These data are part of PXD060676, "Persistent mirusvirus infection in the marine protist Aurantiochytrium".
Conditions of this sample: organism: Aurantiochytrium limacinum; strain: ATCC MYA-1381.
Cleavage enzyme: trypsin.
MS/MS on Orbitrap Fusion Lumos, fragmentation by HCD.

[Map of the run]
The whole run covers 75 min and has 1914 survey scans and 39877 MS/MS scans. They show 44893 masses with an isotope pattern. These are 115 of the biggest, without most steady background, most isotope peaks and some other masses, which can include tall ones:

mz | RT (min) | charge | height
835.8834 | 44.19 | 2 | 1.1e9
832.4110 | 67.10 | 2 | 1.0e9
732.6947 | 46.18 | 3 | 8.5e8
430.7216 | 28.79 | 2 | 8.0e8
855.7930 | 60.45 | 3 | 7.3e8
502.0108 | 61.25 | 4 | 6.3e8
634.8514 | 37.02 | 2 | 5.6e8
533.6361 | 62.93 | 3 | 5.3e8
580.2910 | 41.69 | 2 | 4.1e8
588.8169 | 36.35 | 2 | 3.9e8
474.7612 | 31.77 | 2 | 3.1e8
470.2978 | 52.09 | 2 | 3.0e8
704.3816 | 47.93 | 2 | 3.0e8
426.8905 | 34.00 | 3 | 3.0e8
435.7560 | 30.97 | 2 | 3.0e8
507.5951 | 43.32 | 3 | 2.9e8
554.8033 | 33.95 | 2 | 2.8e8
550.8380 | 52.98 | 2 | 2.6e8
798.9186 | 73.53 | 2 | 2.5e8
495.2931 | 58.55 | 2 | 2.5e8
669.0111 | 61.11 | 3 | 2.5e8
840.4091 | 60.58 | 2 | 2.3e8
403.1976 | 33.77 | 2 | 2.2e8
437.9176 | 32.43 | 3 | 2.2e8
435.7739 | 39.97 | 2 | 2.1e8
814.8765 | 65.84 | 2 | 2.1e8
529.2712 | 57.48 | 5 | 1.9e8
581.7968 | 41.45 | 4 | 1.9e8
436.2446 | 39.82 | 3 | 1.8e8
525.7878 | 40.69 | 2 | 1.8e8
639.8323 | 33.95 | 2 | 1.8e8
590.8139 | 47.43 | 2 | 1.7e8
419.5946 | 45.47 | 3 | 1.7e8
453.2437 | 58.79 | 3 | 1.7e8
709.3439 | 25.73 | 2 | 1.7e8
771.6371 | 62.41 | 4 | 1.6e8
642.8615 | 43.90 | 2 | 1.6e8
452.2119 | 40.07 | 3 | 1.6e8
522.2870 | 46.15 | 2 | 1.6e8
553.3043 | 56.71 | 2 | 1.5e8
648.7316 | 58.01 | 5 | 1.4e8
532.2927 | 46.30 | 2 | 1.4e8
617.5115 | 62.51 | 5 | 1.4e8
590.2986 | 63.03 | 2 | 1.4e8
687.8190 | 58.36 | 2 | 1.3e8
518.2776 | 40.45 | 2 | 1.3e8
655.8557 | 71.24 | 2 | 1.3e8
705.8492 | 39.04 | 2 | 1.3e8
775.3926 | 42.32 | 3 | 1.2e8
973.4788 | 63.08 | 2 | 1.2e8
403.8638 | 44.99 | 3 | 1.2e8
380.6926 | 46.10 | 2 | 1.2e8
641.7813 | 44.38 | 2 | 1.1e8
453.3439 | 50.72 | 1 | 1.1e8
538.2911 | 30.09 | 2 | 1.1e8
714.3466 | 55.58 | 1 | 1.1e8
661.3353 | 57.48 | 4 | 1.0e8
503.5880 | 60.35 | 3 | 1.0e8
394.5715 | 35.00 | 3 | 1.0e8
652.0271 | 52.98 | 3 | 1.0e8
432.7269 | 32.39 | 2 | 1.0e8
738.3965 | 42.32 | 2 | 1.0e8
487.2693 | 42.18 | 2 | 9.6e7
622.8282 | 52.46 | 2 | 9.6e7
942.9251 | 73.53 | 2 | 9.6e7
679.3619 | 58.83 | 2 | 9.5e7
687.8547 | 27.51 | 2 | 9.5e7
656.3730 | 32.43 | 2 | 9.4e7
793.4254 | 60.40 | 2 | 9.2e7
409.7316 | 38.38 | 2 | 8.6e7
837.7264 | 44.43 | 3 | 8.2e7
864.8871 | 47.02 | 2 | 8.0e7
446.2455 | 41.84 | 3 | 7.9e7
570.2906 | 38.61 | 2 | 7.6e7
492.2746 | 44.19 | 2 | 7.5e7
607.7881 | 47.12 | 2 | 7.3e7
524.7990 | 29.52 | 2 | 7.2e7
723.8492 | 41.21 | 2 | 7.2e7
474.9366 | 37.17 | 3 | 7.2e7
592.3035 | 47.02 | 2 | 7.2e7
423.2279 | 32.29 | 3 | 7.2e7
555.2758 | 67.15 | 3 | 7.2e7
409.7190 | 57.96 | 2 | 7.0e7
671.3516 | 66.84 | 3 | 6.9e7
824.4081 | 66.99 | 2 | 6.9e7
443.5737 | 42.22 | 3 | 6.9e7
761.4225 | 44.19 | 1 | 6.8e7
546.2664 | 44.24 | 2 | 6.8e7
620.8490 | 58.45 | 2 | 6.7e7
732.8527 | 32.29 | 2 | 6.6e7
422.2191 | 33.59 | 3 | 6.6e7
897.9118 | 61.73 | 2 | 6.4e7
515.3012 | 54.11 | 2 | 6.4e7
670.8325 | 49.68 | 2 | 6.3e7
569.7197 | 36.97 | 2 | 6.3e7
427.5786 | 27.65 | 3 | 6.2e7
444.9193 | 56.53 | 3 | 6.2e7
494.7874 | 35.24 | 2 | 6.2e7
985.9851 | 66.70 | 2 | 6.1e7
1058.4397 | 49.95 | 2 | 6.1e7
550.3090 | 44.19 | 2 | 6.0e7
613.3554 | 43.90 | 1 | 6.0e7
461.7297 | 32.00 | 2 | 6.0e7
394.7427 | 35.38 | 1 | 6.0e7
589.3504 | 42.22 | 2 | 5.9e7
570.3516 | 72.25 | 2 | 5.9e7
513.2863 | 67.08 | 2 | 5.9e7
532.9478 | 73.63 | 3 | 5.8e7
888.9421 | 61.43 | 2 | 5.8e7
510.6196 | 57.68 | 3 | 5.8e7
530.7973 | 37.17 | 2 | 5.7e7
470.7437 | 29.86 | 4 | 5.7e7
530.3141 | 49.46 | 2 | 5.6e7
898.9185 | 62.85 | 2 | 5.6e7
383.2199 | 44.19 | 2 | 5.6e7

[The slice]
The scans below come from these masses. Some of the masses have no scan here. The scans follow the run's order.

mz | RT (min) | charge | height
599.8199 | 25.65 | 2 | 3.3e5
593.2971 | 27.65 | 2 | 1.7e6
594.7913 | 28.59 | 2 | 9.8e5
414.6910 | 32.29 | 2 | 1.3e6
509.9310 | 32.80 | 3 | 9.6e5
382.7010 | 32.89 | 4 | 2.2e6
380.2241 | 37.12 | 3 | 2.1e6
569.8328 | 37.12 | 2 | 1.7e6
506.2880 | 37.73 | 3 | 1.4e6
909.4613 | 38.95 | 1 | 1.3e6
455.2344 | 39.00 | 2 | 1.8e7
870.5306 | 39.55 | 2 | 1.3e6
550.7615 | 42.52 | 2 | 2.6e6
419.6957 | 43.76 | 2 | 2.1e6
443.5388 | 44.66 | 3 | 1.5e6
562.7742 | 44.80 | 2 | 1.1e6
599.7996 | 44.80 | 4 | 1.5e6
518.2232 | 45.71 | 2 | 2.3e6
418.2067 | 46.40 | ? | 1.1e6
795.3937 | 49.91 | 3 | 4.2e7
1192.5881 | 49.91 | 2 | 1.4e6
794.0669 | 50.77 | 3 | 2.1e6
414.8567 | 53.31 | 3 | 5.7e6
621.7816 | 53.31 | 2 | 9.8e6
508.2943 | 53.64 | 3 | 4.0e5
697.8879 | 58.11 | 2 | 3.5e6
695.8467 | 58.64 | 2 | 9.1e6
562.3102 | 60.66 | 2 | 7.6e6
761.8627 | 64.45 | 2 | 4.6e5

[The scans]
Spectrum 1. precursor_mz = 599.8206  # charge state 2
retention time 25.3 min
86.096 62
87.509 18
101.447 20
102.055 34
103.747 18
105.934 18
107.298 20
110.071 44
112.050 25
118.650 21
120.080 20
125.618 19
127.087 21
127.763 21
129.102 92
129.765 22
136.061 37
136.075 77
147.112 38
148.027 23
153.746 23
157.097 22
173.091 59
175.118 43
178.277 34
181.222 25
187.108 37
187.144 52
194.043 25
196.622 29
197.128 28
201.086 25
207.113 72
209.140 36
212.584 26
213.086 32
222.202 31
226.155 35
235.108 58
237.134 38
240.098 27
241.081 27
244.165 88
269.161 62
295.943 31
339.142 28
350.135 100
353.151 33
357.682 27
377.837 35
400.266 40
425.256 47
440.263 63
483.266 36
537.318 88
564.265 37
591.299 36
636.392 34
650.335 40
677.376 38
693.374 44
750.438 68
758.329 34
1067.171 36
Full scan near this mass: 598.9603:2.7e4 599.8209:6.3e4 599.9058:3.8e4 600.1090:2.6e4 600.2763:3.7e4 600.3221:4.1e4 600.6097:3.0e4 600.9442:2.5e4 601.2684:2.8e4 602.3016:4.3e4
Possible peptides:
1. YADVNVHRPK, confident, 99%
Fragment ions: 350.135 -> b3 | 129.102 -> y1-H2O | 244.165 -> y2 | 537.318 -> y4 | 136.075 -> imm Y | 207.113 -> a2 | 750.438 -> y6 | 235.108 -> b2 | 425.256 -> y7++ | 110.071 -> imm H | 400.266 -> y3 | 147.112 -> y1 | 591.299 -> precursor-NH3++ | 226.155 -> y2-H2O | 636.392 -> y5

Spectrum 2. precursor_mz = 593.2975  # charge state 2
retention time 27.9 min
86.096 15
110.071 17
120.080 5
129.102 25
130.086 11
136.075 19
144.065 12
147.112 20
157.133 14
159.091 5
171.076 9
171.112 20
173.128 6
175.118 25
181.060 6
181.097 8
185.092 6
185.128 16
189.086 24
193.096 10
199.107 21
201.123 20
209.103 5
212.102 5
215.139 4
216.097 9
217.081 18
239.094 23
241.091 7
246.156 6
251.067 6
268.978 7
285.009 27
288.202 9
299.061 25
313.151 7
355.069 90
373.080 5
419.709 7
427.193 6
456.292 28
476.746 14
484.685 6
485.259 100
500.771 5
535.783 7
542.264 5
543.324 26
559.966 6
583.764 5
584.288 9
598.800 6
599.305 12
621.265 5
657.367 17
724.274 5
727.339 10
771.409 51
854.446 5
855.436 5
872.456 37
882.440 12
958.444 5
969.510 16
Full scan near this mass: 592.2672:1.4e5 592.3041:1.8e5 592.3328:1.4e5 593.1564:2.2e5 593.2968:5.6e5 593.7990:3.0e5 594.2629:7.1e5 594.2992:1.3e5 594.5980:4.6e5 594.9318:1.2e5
Possible peptides:
1. DTPTNNSPLAR, confident, 99%
Fragment ions: 485.259 -> y9++ | 771.409 -> y7 | 872.456 -> y8 | 456.292 -> y4 | 543.324 -> y5 | 175.118 -> y1 | 189.086 -> a2 | 199.107 -> int TP | 171.112 -> int TP-CO | 217.081 -> b2 | 657.367 -> y6 | 185.128 -> int LA | 969.510 -> y9 | 86.096 -> imm L/I | 476.746 -> y9-NH3++ | 157.133 -> int LA-CO | 584.288 -> precursor-H2O++ | 216.097 -> int TN | 181.097 -> int TP-H2O | 313.151 -> int PTN | 535.783 -> y10++ | 185.092 -> int SP | 427.193 -> int PTNN | 246.156 -> y2 | 855.436 -> y8-NH3 | 854.446 -> y8-H2O

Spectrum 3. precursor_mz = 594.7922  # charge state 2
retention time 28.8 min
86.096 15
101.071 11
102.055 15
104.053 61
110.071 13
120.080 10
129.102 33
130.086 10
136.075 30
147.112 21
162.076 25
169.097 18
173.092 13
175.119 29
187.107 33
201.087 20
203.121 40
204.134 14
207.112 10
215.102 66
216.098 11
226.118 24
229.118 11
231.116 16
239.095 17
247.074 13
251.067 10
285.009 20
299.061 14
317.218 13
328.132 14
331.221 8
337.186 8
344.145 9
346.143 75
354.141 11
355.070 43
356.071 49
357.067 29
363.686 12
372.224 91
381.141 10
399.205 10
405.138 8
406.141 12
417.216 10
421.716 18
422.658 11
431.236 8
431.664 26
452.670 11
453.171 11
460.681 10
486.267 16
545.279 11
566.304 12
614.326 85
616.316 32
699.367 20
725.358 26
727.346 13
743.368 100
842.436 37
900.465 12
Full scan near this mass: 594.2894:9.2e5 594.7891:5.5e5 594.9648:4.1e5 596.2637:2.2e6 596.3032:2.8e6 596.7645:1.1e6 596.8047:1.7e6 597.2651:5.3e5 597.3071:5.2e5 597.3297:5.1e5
Possible peptides:
1. VDMVEGANPQK with an M+1 precursor, confident, 99%
Fragment ions: 743.368 -> y7 | 372.224 -> y3 | 614.326 -> y6 | 346.143 -> b3 | 215.102 -> b2 | 104.053 -> imm M | 203.121 -> int MV-CO | 842.436 -> y8 | 187.107 -> a2 | 129.102 -> y1-H2O | 725.358 -> y7-H2O | 226.118 -> int PQ | 147.112 -> y1 | 231.116 -> int MV | 486.267 -> y4 | 102.055 -> imm E | 328.132 -> b3-H2O | 247.074 -> int DM | 101.071 -> imm Q | 229.118 -> int VE | 130.086 -> y1-NH3

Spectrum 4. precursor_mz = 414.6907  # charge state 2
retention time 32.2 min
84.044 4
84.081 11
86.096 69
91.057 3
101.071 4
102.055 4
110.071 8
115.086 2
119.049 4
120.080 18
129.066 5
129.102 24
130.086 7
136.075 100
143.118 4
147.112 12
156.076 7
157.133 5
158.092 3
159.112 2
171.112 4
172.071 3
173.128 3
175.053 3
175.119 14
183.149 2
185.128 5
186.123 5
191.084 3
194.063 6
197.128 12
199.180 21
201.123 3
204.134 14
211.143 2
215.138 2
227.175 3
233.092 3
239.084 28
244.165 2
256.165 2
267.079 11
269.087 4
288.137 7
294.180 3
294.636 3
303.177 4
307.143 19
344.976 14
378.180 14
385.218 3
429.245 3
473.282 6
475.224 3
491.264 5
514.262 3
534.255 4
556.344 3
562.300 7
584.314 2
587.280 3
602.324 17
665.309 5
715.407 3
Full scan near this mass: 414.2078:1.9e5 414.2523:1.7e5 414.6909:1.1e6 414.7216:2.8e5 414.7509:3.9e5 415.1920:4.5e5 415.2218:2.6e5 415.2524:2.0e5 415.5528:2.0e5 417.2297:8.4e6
Possible peptides:
1. YCALACGK, confident, 99%
Fragment ions: 136.075 -> imm Y | 86.096 -> imm L/I | 239.084 -> a2 | 129.102 -> y1-H2O | 307.143 -> y3 | 378.180 -> y4 | 204.134 -> y2 | 147.112 -> y1 | 84.081 -> imm K-NH3 | 267.079 -> b2 | 562.300 -> y6 | 130.086 -> y1-NH3 | 288.137 -> int CAL | 491.264 -> y5 | 665.309 -> y7 | 157.133 -> int AL-CO | 185.128 -> int AL | 186.123 -> y2-H2O | 175.053 -> int CA | 256.165 -> int ALA

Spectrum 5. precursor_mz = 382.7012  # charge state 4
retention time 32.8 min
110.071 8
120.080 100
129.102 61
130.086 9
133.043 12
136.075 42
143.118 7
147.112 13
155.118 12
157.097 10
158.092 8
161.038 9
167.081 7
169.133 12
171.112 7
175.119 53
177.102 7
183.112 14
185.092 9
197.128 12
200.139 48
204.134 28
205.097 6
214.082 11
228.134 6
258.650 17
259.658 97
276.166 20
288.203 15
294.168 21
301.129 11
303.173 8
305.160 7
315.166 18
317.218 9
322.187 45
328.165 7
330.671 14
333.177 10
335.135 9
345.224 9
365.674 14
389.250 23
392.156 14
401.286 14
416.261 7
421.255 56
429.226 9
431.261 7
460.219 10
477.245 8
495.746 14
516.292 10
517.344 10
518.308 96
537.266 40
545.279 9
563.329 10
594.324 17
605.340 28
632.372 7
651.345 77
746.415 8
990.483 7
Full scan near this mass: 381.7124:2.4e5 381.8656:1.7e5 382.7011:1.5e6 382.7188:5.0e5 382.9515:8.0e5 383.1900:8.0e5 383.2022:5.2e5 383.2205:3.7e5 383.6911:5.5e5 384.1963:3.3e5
Possible peptides:
1. FYKVDENDKITR, confident, 99%
Fragment ions: 120.080 -> imm F | 175.119 -> y1 | 136.075 -> imm Y | 389.250 -> y3 | 276.166 -> y2 | 495.746 -> y8++ | 517.344 -> y4 | 429.226 -> y7-H2O++ | 545.279 -> y9++ | 746.415 -> y6 | 158.092 -> y1-NH3 | 990.483 -> y8 | 632.372 -> y5

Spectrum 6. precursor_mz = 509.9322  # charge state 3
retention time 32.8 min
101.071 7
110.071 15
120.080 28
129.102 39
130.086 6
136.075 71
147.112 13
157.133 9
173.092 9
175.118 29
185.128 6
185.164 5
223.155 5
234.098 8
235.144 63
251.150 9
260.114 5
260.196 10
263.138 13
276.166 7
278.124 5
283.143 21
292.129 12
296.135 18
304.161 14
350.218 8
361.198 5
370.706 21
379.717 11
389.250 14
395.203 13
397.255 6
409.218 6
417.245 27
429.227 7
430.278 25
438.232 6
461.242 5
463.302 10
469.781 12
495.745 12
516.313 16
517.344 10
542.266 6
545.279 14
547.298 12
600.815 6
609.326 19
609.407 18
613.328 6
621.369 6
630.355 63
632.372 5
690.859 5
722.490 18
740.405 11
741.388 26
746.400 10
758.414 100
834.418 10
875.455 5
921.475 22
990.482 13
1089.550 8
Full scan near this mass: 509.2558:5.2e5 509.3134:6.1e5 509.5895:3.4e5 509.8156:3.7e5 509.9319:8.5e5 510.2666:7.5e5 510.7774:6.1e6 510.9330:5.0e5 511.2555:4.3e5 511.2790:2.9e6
The same neutral mass as scan 5, at another charge and at about the same time. The peaks in common include scan 5's y1, y2, y3, y4, y5, y8, y8++ and y9++.
Possible peptides:
1. FYKVDENDKITR, confident, 99%
Fragment ions: 136.075 -> imm Y | 175.118 -> y1 | 120.080 -> imm F | 283.143 -> a2 | 609.326 -> y10++ | 545.279 -> y9++ | 389.250 -> y3 | 990.482 -> y8 | 495.745 -> y8++ | 517.344 -> y4 | 1089.550 -> y9 | 429.227 -> y7-H2O++ | 276.166 -> y2 | 438.232 -> y7++ | 600.815 -> y10-NH3++ | 875.455 -> y7 | 690.859 -> y11++ | 632.372 -> y5

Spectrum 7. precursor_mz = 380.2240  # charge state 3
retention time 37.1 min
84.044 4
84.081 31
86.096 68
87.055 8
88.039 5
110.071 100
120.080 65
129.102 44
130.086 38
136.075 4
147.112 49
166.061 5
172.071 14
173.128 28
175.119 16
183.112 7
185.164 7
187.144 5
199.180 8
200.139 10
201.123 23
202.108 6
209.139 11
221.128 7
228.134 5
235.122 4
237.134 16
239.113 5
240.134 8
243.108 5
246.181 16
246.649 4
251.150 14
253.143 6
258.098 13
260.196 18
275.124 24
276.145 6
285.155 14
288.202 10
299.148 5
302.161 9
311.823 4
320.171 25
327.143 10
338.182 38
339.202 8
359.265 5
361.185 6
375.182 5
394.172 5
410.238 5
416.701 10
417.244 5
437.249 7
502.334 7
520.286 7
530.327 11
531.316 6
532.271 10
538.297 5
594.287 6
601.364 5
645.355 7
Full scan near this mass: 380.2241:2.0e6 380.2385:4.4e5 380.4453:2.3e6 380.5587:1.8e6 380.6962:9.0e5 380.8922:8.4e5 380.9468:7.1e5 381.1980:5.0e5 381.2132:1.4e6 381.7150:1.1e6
Possible peptides:
1. SIHVTAGNLVK, confident, 99%
Fragment ions: 110.071 -> imm H | 86.096 -> imm L/I | 147.112 -> y1 | 129.102 -> y1-H2O | 130.086 -> y1-NH3 | 338.182 -> b3 | 84.081 -> imm K-NH3 | 173.128 -> a2 | 320.171 -> b3-H2O | 201.123 -> b2 | 237.134 -> int HV | 246.181 -> y2 | 251.150 -> int IH | 172.071 -> int GN | 285.155 -> int GNL | 209.139 -> int HV-CO | 530.327 -> y5 | 200.139 -> int NL-CO | 87.055 -> imm N | 437.249 -> b4 | 520.286 -> b5-H2O | 183.112 -> b2-H2O | 243.108 -> int AGN | 228.134 -> int NL | 538.297 -> b5 | 359.265 -> y3 | 601.364 -> y6

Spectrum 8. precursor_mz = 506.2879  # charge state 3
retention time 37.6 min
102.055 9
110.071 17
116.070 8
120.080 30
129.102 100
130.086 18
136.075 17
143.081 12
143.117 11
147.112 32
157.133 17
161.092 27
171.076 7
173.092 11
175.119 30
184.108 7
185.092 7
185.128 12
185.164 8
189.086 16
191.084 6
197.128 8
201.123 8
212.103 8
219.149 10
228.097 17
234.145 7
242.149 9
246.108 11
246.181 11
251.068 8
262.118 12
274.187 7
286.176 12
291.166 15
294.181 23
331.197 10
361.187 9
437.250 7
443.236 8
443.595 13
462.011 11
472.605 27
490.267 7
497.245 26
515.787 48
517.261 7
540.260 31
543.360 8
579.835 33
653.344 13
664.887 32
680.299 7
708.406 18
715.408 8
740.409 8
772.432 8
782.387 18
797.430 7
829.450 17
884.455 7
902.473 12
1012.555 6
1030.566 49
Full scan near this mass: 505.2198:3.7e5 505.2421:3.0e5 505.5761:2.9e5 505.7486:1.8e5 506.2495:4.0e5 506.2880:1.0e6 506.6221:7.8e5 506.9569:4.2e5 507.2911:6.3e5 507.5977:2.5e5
Possible peptides:
1. TSGIKPIRFPEGSK, confident, 99%
Fragment ions: 129.102 -> y1-H2O | 1030.566 -> y9 | 515.787 -> y9++ | 579.835 -> y10++ | 147.112 -> y1 | 664.887 -> y12++ | 120.080 -> imm F | 161.092 -> a2 | 472.605 -> y13+++ | 130.086 -> y1-NH3 | 708.406 -> y13++ | 228.097 -> b3-H2O | 189.086 -> b2 | 291.166 -> y3 | 443.595 -> y12+++ | 246.108 -> b3 | 102.055 -> imm E | 740.409 -> int PIRFPE | 171.076 -> b2-H2O | 517.261 -> y5 | 234.145 -> y2 | 1012.555 -> y9-H2O

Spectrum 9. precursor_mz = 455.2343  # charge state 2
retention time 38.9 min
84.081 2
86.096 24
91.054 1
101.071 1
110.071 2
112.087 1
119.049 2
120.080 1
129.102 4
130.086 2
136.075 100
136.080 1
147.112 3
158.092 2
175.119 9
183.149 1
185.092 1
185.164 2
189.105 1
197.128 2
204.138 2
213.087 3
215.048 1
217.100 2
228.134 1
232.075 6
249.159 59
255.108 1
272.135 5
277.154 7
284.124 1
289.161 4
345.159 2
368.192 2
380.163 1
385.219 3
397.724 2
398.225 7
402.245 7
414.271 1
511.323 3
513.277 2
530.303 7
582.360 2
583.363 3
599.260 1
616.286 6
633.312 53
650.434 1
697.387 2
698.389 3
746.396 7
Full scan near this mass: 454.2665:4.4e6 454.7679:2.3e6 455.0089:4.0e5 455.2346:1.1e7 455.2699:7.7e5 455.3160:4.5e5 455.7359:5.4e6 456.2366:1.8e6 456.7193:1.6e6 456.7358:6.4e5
Possible peptides:
1. YICQLNR, confident, 98%
Fragment ions: 136.075 -> imm Y | 249.159 -> a2 | 633.312 -> y5 | 86.096 -> imm L/I | 175.119 -> y1 | 746.396 -> y6 | 277.154 -> b2 | 402.245 -> y3 | 530.303 -> y4 | 232.075 -> int CQ | 616.286 -> y5-NH3 | 272.135 -> y2-NH3 | 289.161 -> y2 | 385.219 -> y3-NH3 | 345.159 -> int ICQ | 513.277 -> y4-NH3 | 158.092 -> y1-NH3 | 217.100 -> int IC | 101.071 -> imm Q | 228.134 -> int LN | 189.105 -> int IC-CO | 380.163 -> b3 | 112.087 -> imm R-NH3

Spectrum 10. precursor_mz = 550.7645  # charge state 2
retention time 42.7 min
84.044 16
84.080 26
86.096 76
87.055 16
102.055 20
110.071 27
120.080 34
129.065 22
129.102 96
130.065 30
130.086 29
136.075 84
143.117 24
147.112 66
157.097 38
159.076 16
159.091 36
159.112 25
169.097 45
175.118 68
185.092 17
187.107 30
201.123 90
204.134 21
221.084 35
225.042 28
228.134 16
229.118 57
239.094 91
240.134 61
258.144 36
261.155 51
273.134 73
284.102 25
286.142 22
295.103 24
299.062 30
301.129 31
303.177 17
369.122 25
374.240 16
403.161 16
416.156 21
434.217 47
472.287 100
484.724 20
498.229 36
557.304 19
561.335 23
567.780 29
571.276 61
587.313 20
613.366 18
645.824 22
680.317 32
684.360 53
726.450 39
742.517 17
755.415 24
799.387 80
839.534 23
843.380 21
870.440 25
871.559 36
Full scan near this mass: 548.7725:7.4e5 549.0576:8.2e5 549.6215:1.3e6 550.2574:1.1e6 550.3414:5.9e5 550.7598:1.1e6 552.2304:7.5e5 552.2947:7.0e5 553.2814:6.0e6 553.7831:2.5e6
Possible peptides:
1. NWDLHMQR with an M+1 precursor, probable, 90%
Fragment ions: 799.387 -> y6 | 86.096 -> imm L/I | 273.134 -> a2 | 175.118 -> y1 | 571.276 -> y4 | 684.360 -> y5 | 434.217 -> y3 | 159.091 -> imm W | 301.129 -> b2 | 110.071 -> imm H | 284.102 -> b2-NH3 | 286.142 -> y4++ | 416.156 -> b3 | 484.724 -> y7-NH3++ | 303.177 -> y2 | 87.055 -> a1 | 84.044 -> imm Q-NH3

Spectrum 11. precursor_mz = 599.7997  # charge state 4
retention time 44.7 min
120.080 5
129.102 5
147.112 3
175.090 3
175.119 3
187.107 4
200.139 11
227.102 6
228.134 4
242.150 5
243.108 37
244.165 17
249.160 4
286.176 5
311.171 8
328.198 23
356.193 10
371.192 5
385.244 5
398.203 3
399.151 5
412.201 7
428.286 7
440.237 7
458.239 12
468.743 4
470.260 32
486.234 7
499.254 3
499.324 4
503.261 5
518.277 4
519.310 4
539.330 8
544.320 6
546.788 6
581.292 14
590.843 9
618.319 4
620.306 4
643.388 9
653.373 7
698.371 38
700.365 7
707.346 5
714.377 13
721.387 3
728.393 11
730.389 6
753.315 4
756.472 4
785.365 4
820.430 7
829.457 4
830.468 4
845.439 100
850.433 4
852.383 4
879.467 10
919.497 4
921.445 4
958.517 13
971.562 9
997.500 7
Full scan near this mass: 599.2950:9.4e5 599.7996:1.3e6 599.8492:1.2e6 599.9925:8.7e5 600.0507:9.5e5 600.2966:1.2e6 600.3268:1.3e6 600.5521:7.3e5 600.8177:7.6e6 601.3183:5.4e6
Possible peptides: no reliable match

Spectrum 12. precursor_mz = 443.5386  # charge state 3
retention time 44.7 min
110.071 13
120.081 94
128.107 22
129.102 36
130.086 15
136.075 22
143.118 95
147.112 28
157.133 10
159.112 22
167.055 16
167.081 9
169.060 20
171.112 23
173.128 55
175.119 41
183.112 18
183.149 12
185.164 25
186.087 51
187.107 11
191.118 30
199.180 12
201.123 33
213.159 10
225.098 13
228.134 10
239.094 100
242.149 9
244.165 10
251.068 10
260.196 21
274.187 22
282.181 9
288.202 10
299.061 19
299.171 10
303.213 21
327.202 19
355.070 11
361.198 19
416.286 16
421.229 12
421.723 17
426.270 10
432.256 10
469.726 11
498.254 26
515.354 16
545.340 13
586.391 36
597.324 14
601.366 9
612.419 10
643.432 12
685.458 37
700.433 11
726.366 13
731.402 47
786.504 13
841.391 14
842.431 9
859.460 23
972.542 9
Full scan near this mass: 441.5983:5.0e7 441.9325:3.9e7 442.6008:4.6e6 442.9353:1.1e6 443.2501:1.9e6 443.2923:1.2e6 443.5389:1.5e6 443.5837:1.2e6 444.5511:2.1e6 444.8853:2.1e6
Possible peptides:
1. FADGPDEVHWR, confident, 99%
Fragment ions: 120.081 -> imm F | 175.119 -> y1 | 191.118 -> a2 | 498.254 -> y3 | 361.198 -> y2 | 597.324 -> y4 | 841.391 -> y6 | 726.366 -> y5 | 110.071 -> imm H | 469.726 -> y7++

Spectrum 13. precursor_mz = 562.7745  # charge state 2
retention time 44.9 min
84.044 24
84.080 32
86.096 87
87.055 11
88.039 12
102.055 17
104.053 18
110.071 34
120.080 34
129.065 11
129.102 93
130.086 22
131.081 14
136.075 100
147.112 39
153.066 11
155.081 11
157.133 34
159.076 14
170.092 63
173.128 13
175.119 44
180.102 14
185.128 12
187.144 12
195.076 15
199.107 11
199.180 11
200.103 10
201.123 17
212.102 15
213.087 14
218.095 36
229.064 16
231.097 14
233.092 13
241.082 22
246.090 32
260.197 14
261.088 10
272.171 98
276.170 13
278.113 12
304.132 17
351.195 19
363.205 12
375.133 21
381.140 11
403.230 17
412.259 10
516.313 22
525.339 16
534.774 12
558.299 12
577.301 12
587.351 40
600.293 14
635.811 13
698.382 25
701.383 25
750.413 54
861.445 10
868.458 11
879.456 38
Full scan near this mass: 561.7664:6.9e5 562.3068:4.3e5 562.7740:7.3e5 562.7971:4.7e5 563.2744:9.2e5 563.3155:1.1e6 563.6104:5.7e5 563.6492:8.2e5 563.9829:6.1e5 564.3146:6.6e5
Possible peptides:
1. NMEYAIVER, confident, 99%
Fragment ions: 136.075 -> imm Y | 86.096 -> imm L/I | 750.413 -> y6 | 175.119 -> y1 | 587.351 -> y5 | 879.456 -> y7 | 218.095 -> a2 | 246.090 -> b2 | 84.044 -> imm E-H2O | 516.313 -> y4 | 375.133 -> b3 | 104.053 -> imm M | 102.055 -> imm E | 403.230 -> y3 | 229.064 -> b2-NH3 | 87.055 -> a1 | 861.445 -> y7-H2O

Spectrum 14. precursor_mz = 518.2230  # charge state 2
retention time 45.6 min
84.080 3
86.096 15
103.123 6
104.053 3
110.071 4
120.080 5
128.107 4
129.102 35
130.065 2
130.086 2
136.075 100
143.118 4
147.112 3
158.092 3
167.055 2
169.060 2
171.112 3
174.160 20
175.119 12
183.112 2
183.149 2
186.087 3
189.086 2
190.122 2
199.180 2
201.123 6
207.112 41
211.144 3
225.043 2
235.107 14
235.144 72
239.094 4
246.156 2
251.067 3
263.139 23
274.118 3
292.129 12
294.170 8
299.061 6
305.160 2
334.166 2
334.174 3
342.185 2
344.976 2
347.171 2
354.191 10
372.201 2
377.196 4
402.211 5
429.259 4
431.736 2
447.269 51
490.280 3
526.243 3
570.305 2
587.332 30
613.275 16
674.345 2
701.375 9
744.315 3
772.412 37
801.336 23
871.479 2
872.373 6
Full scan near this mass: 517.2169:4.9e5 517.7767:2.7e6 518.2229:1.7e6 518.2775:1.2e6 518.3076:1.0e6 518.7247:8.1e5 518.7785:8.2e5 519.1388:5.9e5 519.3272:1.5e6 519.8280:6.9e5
Possible peptides:
1. YAGMSTCFR, confident, 99%
Fragment ions: 136.075 -> imm Y | 207.112 -> a2 | 801.336 -> y7 | 613.275 -> y5 | 235.107 -> b2 | 292.129 -> b3 | 175.119 -> y1 | 872.373 -> y8 | 120.080 -> imm F | 274.118 -> b3-H2O | 526.243 -> y4 | 104.053 -> imm M | 744.315 -> y6 | 158.092 -> y1-NH3 | 305.160 -> y2-NH3

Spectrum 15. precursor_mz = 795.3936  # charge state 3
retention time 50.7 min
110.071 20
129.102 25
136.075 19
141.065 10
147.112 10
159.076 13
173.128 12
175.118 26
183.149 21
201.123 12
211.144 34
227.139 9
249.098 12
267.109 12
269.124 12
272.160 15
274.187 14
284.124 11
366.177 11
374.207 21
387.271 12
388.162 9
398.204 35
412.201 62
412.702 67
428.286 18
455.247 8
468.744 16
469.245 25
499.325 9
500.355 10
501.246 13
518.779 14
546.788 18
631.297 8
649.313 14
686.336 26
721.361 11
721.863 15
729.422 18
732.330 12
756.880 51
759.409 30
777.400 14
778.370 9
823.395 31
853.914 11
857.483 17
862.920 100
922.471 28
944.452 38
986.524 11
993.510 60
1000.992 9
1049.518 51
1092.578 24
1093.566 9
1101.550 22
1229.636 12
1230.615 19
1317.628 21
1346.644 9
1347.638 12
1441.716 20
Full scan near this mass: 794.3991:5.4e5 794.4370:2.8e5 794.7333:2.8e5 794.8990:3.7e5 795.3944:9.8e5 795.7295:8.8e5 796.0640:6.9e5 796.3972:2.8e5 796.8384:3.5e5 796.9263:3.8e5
Possible peptides:
1. RGPFGGNHVVGM[Oxidation]TGDGVNDAPALK with an M+2 precursor, probable, 90%
Fragment ions: 412.702 -> b8++ isotope | 412.201 -> b8++ | 823.395 -> b8 | 922.471 -> b9 | 686.336 -> b7 | 129.102 -> y1-H2O | 110.071 -> imm H | 428.286 -> y4 | 147.112 -> y1 | 499.325 -> y5

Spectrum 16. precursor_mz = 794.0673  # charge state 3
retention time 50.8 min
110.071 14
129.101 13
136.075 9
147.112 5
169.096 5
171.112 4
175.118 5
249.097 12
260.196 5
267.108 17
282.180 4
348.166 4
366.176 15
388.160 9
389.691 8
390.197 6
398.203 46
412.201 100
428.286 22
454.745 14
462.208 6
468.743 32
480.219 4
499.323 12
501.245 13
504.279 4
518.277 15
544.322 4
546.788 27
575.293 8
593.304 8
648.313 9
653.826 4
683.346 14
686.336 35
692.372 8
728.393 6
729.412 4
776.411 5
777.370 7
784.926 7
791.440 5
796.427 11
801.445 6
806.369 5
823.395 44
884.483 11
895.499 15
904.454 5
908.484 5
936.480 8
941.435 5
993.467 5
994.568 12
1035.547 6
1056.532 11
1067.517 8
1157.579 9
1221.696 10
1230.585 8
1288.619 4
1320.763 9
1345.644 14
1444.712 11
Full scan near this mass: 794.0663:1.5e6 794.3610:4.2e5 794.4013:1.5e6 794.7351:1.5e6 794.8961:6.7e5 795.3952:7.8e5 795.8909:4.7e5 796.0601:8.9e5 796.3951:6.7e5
Possible peptides: unknown

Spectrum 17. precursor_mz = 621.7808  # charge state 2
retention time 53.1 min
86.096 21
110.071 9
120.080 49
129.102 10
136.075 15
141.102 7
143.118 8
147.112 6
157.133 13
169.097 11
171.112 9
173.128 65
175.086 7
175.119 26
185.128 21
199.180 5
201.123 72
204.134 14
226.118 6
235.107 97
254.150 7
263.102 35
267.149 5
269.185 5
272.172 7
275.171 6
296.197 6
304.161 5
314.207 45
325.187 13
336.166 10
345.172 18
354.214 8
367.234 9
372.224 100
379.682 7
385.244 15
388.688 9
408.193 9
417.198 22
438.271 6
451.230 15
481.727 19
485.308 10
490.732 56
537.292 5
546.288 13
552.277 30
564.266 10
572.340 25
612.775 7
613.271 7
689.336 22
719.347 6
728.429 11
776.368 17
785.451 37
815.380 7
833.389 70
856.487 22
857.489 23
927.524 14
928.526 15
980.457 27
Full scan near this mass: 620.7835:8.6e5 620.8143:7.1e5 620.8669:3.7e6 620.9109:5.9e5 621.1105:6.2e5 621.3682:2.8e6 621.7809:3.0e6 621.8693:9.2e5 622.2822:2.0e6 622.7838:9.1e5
Possible peptides:
1. DFFGSHTFER, confident, 99%
Fragment ions: 235.107 -> a2 | 833.389 -> y7 | 490.732 -> y8++ | 120.080 -> imm F | 263.102 -> b2 | 552.277 -> y4 | 980.457 -> y8 | 175.119 -> y1 | 417.198 -> y7++ | 689.336 -> y5 | 481.727 -> y8-H2O++ | 345.172 -> y5++ | 776.368 -> y6 | 451.230 -> y3 | 336.166 -> y5-H2O++ | 564.266 -> y9++ | 408.193 -> y7-H2O++ | 388.688 -> y6++ | 110.071 -> imm H | 815.380 -> y7-H2O | 613.271 -> precursor-NH3++ | 379.682 -> y6-H2O++ | 612.775 -> precursor-H2O++ | 304.161 -> y2

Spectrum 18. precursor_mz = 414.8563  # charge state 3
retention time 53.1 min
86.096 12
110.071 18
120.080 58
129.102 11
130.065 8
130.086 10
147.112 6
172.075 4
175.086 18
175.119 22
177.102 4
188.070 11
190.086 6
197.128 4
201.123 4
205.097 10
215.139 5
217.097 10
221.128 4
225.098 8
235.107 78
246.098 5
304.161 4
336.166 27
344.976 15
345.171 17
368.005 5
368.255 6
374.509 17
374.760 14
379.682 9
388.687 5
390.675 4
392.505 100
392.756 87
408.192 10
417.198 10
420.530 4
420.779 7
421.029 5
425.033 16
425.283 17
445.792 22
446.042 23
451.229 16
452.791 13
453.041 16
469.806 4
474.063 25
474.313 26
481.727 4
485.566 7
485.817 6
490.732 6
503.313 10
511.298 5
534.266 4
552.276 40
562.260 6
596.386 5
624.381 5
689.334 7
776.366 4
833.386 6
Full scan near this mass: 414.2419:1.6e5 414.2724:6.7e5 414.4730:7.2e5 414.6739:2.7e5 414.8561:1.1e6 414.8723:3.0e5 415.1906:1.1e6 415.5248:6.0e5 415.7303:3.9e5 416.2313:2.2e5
Same neutral mass as scan 17, at another charge and at about the same time. Recurring here: that scan's y4, y5, y5++, y6, y6++, y7, y7++ and y8++.
Possible peptides:
1. DFFGSHTFER, confident, 99%
Fragment ions: 235.107 -> a2 | 120.080 -> imm F | 552.276 -> y4 | 336.166 -> y5-H2O++ | 175.119 -> y1 | 110.071 -> imm H | 345.171 -> y5++ | 451.229 -> y3 | 417.198 -> y7++ | 408.192 -> y7-H2O++ | 379.682 -> y6-H2O++ | 689.334 -> y5 | 490.732 -> y8++ | 833.386 -> y7 | 388.687 -> y6++ | 534.266 -> y4-H2O | 481.727 -> y8-H2O++ | 776.366 -> y6 | 304.161 -> y2

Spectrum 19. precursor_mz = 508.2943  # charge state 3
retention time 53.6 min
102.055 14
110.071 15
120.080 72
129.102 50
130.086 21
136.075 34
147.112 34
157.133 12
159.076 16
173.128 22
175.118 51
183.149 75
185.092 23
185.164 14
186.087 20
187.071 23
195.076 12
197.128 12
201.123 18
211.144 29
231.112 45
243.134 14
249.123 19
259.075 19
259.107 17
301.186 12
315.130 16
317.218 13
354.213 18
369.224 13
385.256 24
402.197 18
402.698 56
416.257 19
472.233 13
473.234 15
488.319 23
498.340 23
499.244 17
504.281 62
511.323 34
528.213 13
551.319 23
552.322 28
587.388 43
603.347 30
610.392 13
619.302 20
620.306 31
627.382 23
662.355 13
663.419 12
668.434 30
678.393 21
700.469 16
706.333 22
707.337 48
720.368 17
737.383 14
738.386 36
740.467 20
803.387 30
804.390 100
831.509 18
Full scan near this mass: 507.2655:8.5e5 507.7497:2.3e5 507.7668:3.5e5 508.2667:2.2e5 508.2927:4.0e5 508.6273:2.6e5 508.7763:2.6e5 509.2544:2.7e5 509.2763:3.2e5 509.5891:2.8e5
Possible peptides:
1. KGPAPLNLEVPPYK, probable, 90%
Fragment ions: 504.281 -> y4 | 129.102 -> y1-H2O | 147.112 -> y1 | 136.075 -> imm Y | 603.347 -> y5 | 678.393 -> b7 | 130.086 -> y1-NH3 | 354.213 -> b4 | 102.055 -> imm E

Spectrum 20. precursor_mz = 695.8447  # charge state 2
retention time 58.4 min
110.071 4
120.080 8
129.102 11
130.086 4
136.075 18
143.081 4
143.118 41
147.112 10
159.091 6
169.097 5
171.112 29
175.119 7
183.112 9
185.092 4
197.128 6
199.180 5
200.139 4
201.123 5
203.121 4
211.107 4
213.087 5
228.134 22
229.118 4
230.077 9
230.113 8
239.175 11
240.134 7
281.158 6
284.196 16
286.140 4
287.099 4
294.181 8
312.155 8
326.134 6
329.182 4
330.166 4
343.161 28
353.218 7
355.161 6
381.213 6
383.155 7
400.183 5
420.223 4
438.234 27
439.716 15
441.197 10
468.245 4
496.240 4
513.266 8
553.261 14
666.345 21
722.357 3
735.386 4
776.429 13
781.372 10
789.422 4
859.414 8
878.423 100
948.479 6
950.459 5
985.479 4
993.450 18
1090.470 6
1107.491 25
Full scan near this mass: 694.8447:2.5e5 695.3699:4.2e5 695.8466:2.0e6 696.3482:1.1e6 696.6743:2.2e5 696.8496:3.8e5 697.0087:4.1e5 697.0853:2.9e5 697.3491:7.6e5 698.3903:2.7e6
Possible peptides:
1. GLINDPDLN[Deamidated]GSFK, confident, 99%
Fragment ions: 878.423 -> y8 | 143.118 -> a2 | 171.112 -> b2 | 343.161 -> int IND | 438.234 -> y4 | 1107.491 -> y10 | 228.134 -> int IN | 666.345 -> y6 | 993.450 -> y9 | 284.196 -> b3 | 439.716 -> y8++ | 553.261 -> y5 | 129.102 -> y1-H2O | 441.197 -> int DPDL | 147.112 -> y1 | 781.372 -> y7 | 230.077 -> int ND | 120.080 -> imm F | 294.181 -> y2 | 513.266 -> b5 | 381.213 -> y3 | 1090.470 -> y10-NH3 | 201.123 -> int DL-CO | 213.087 -> int DP | 200.139 -> int IN-CO | 185.092 -> int DP-CO | 286.140 -> int LN[Deamidated]G | 130.086 -> y1-NH3 | 496.240 -> b5-NH3 | 229.118 -> int DL | 420.223 -> y4-H2O

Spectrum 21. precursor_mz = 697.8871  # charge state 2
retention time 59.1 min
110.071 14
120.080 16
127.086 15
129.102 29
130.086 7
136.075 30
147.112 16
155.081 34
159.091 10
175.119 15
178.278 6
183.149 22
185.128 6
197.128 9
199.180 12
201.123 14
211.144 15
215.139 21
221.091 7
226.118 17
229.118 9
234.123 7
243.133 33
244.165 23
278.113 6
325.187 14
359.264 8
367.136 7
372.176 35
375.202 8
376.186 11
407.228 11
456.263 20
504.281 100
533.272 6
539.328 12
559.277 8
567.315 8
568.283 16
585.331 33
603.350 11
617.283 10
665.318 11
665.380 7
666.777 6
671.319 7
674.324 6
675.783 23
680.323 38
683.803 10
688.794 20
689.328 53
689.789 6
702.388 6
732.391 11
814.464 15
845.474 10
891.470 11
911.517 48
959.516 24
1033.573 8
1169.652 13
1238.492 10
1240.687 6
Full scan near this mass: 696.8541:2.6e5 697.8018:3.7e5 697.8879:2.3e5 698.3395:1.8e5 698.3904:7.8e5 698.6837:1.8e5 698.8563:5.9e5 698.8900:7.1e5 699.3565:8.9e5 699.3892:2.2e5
Relative to scan 19, the neutral mass is about 128.10 Da lighter. Recurring here: scan 19's y1, y4 and y5. Shifted by that mass: scan 19's b4 to 226.118 (b3 here).
Possible peptides:
1. GPAPLNLEVPPYK, confident, 99%
Fragment ions: 504.281 -> y4 | 155.081 -> b2 | 585.331 -> y10++ | 136.075 -> imm Y | 129.102 -> y1-H2O | 959.516 -> y8 | 226.118 -> b3 | 147.112 -> y1 | 127.086 -> a2 | 325.187 -> int PLN | 1169.652 -> y10 | 603.350 -> y5 | 732.391 -> y6 | 407.228 -> y3 | 845.474 -> y7 | 567.315 -> int PLNLE | 130.086 -> y1-NH3 | 533.272 -> b6-NH3 | 1240.687 -> y11

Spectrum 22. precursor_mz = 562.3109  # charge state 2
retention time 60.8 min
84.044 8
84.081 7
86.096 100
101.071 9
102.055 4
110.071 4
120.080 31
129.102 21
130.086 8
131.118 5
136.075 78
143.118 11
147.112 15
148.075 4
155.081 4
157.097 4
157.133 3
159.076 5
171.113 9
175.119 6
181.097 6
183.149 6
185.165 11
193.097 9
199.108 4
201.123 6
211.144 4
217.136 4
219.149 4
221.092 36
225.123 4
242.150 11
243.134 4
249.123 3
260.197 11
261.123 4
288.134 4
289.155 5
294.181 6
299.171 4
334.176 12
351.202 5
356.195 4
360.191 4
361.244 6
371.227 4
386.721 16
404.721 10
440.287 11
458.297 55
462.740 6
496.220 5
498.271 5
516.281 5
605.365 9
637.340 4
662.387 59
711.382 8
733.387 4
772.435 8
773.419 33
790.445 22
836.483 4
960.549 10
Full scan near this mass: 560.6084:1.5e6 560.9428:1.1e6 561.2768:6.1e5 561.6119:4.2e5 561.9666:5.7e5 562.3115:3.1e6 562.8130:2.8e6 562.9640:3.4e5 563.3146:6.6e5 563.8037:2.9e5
Possible peptides:
1. YGIQGFPTLK, confident, 99%
Fragment ions: 86.096 -> imm L/I | 136.075 -> imm Y | 662.387 -> y6 | 458.297 -> y4 | 221.092 -> b2 | 773.419 -> y7-NH3 | 120.080 -> imm F | 790.445 -> y7 | 129.102 -> y1-H2O | 386.721 -> y7-H2O++ | 147.112 -> y1 | 334.176 -> b3 | 143.118 -> int GI-CO | 260.197 -> y2 | 440.287 -> y4-H2O | 242.150 -> int IQ | 960.549 -> y9 | 171.113 -> int GI | 193.097 -> a2 | 101.071 -> imm Q | 605.365 -> y5 | 772.435 -> y7-H2O | 130.086 -> y1-NH3 | 84.044 -> imm Q-NH3 | 84.081 -> imm K-NH3 | 361.244 -> y3 | 181.097 -> int PT-H2O | 294.181 -> y5-H2O++ | 199.108 -> int PT | 356.195 -> int GIQG | 299.171 -> int GIQ

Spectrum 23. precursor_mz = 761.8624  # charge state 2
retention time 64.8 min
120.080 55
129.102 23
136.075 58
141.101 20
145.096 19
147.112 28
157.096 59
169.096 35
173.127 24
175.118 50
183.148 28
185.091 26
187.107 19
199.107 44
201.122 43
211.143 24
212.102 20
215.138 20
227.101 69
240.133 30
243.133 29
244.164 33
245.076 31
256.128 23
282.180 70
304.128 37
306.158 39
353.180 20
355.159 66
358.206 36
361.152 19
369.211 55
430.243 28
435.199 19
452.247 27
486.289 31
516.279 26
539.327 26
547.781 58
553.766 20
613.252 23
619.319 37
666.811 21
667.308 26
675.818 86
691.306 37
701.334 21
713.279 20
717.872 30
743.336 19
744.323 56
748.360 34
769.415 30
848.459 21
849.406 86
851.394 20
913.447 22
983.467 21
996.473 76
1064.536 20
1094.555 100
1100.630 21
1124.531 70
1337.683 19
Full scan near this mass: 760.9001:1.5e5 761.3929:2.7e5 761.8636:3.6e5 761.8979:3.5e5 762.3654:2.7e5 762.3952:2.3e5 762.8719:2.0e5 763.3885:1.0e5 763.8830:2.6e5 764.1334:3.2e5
Possible peptides:
1. ATPEQFTEALEMR, confident, 99%
Fragment ions: 675.818 -> y11++ | 849.406 -> y7 | 996.473 -> y8 | 1124.531 -> y9 | 355.159 -> int PEQ | 120.080 -> imm F | 175.118 -> y1 | 306.158 -> y2 | 619.319 -> y5 | 748.360 -> y6 | 667.308 -> y11-NH3++ | 666.811 -> y11-H2O++ | 553.766 -> y9-H2O++ | 145.096 -> a2 | 435.199 -> y3

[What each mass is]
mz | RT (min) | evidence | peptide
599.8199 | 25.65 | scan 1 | YADVNVHRPK
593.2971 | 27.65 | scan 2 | DTPTNNSPLAR
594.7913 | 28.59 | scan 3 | VDMVEGANPQK with an M+1 precursor
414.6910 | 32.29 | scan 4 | YCALACGK
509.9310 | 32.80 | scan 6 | FYKVDENDKITR
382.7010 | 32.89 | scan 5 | FYKVDENDKITR
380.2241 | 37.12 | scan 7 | SIHVTAGNLVK
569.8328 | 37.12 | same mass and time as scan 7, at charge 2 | SIHVTAGNLVK
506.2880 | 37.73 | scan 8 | TSGIKPIRFPEGSK
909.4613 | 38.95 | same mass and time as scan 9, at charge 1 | YICQLNR
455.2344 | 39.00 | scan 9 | YICQLNR
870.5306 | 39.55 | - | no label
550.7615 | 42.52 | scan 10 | NWDLHMQR with an M+1 precursor
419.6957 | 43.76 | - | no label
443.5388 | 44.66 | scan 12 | FADGPDEVHWR
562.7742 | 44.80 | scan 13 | NMEYAIVER
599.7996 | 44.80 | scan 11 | no label
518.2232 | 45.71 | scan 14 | YAGMSTCFR
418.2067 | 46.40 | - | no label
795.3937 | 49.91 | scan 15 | RGPFGGNHVVGM[Oxidation]TGDGVNDAPALK with an M+2 precursor
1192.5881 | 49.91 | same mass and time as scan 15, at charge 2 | RGPFGGNHVVGM[Oxidation]TGDGVNDAPALK with an M+2 precursor
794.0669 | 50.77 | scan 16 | no label
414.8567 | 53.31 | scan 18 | DFFGSHTFER
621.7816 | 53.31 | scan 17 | DFFGSHTFER
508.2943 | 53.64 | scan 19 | KGPAPLNLEVPPYK
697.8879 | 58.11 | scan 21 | GPAPLNLEVPPYK
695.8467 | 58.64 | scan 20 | GLINDPDLN[Deamidated]GSFK
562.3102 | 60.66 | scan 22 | YGIQGFPTLK
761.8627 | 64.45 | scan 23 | ATPEQFTEALEMR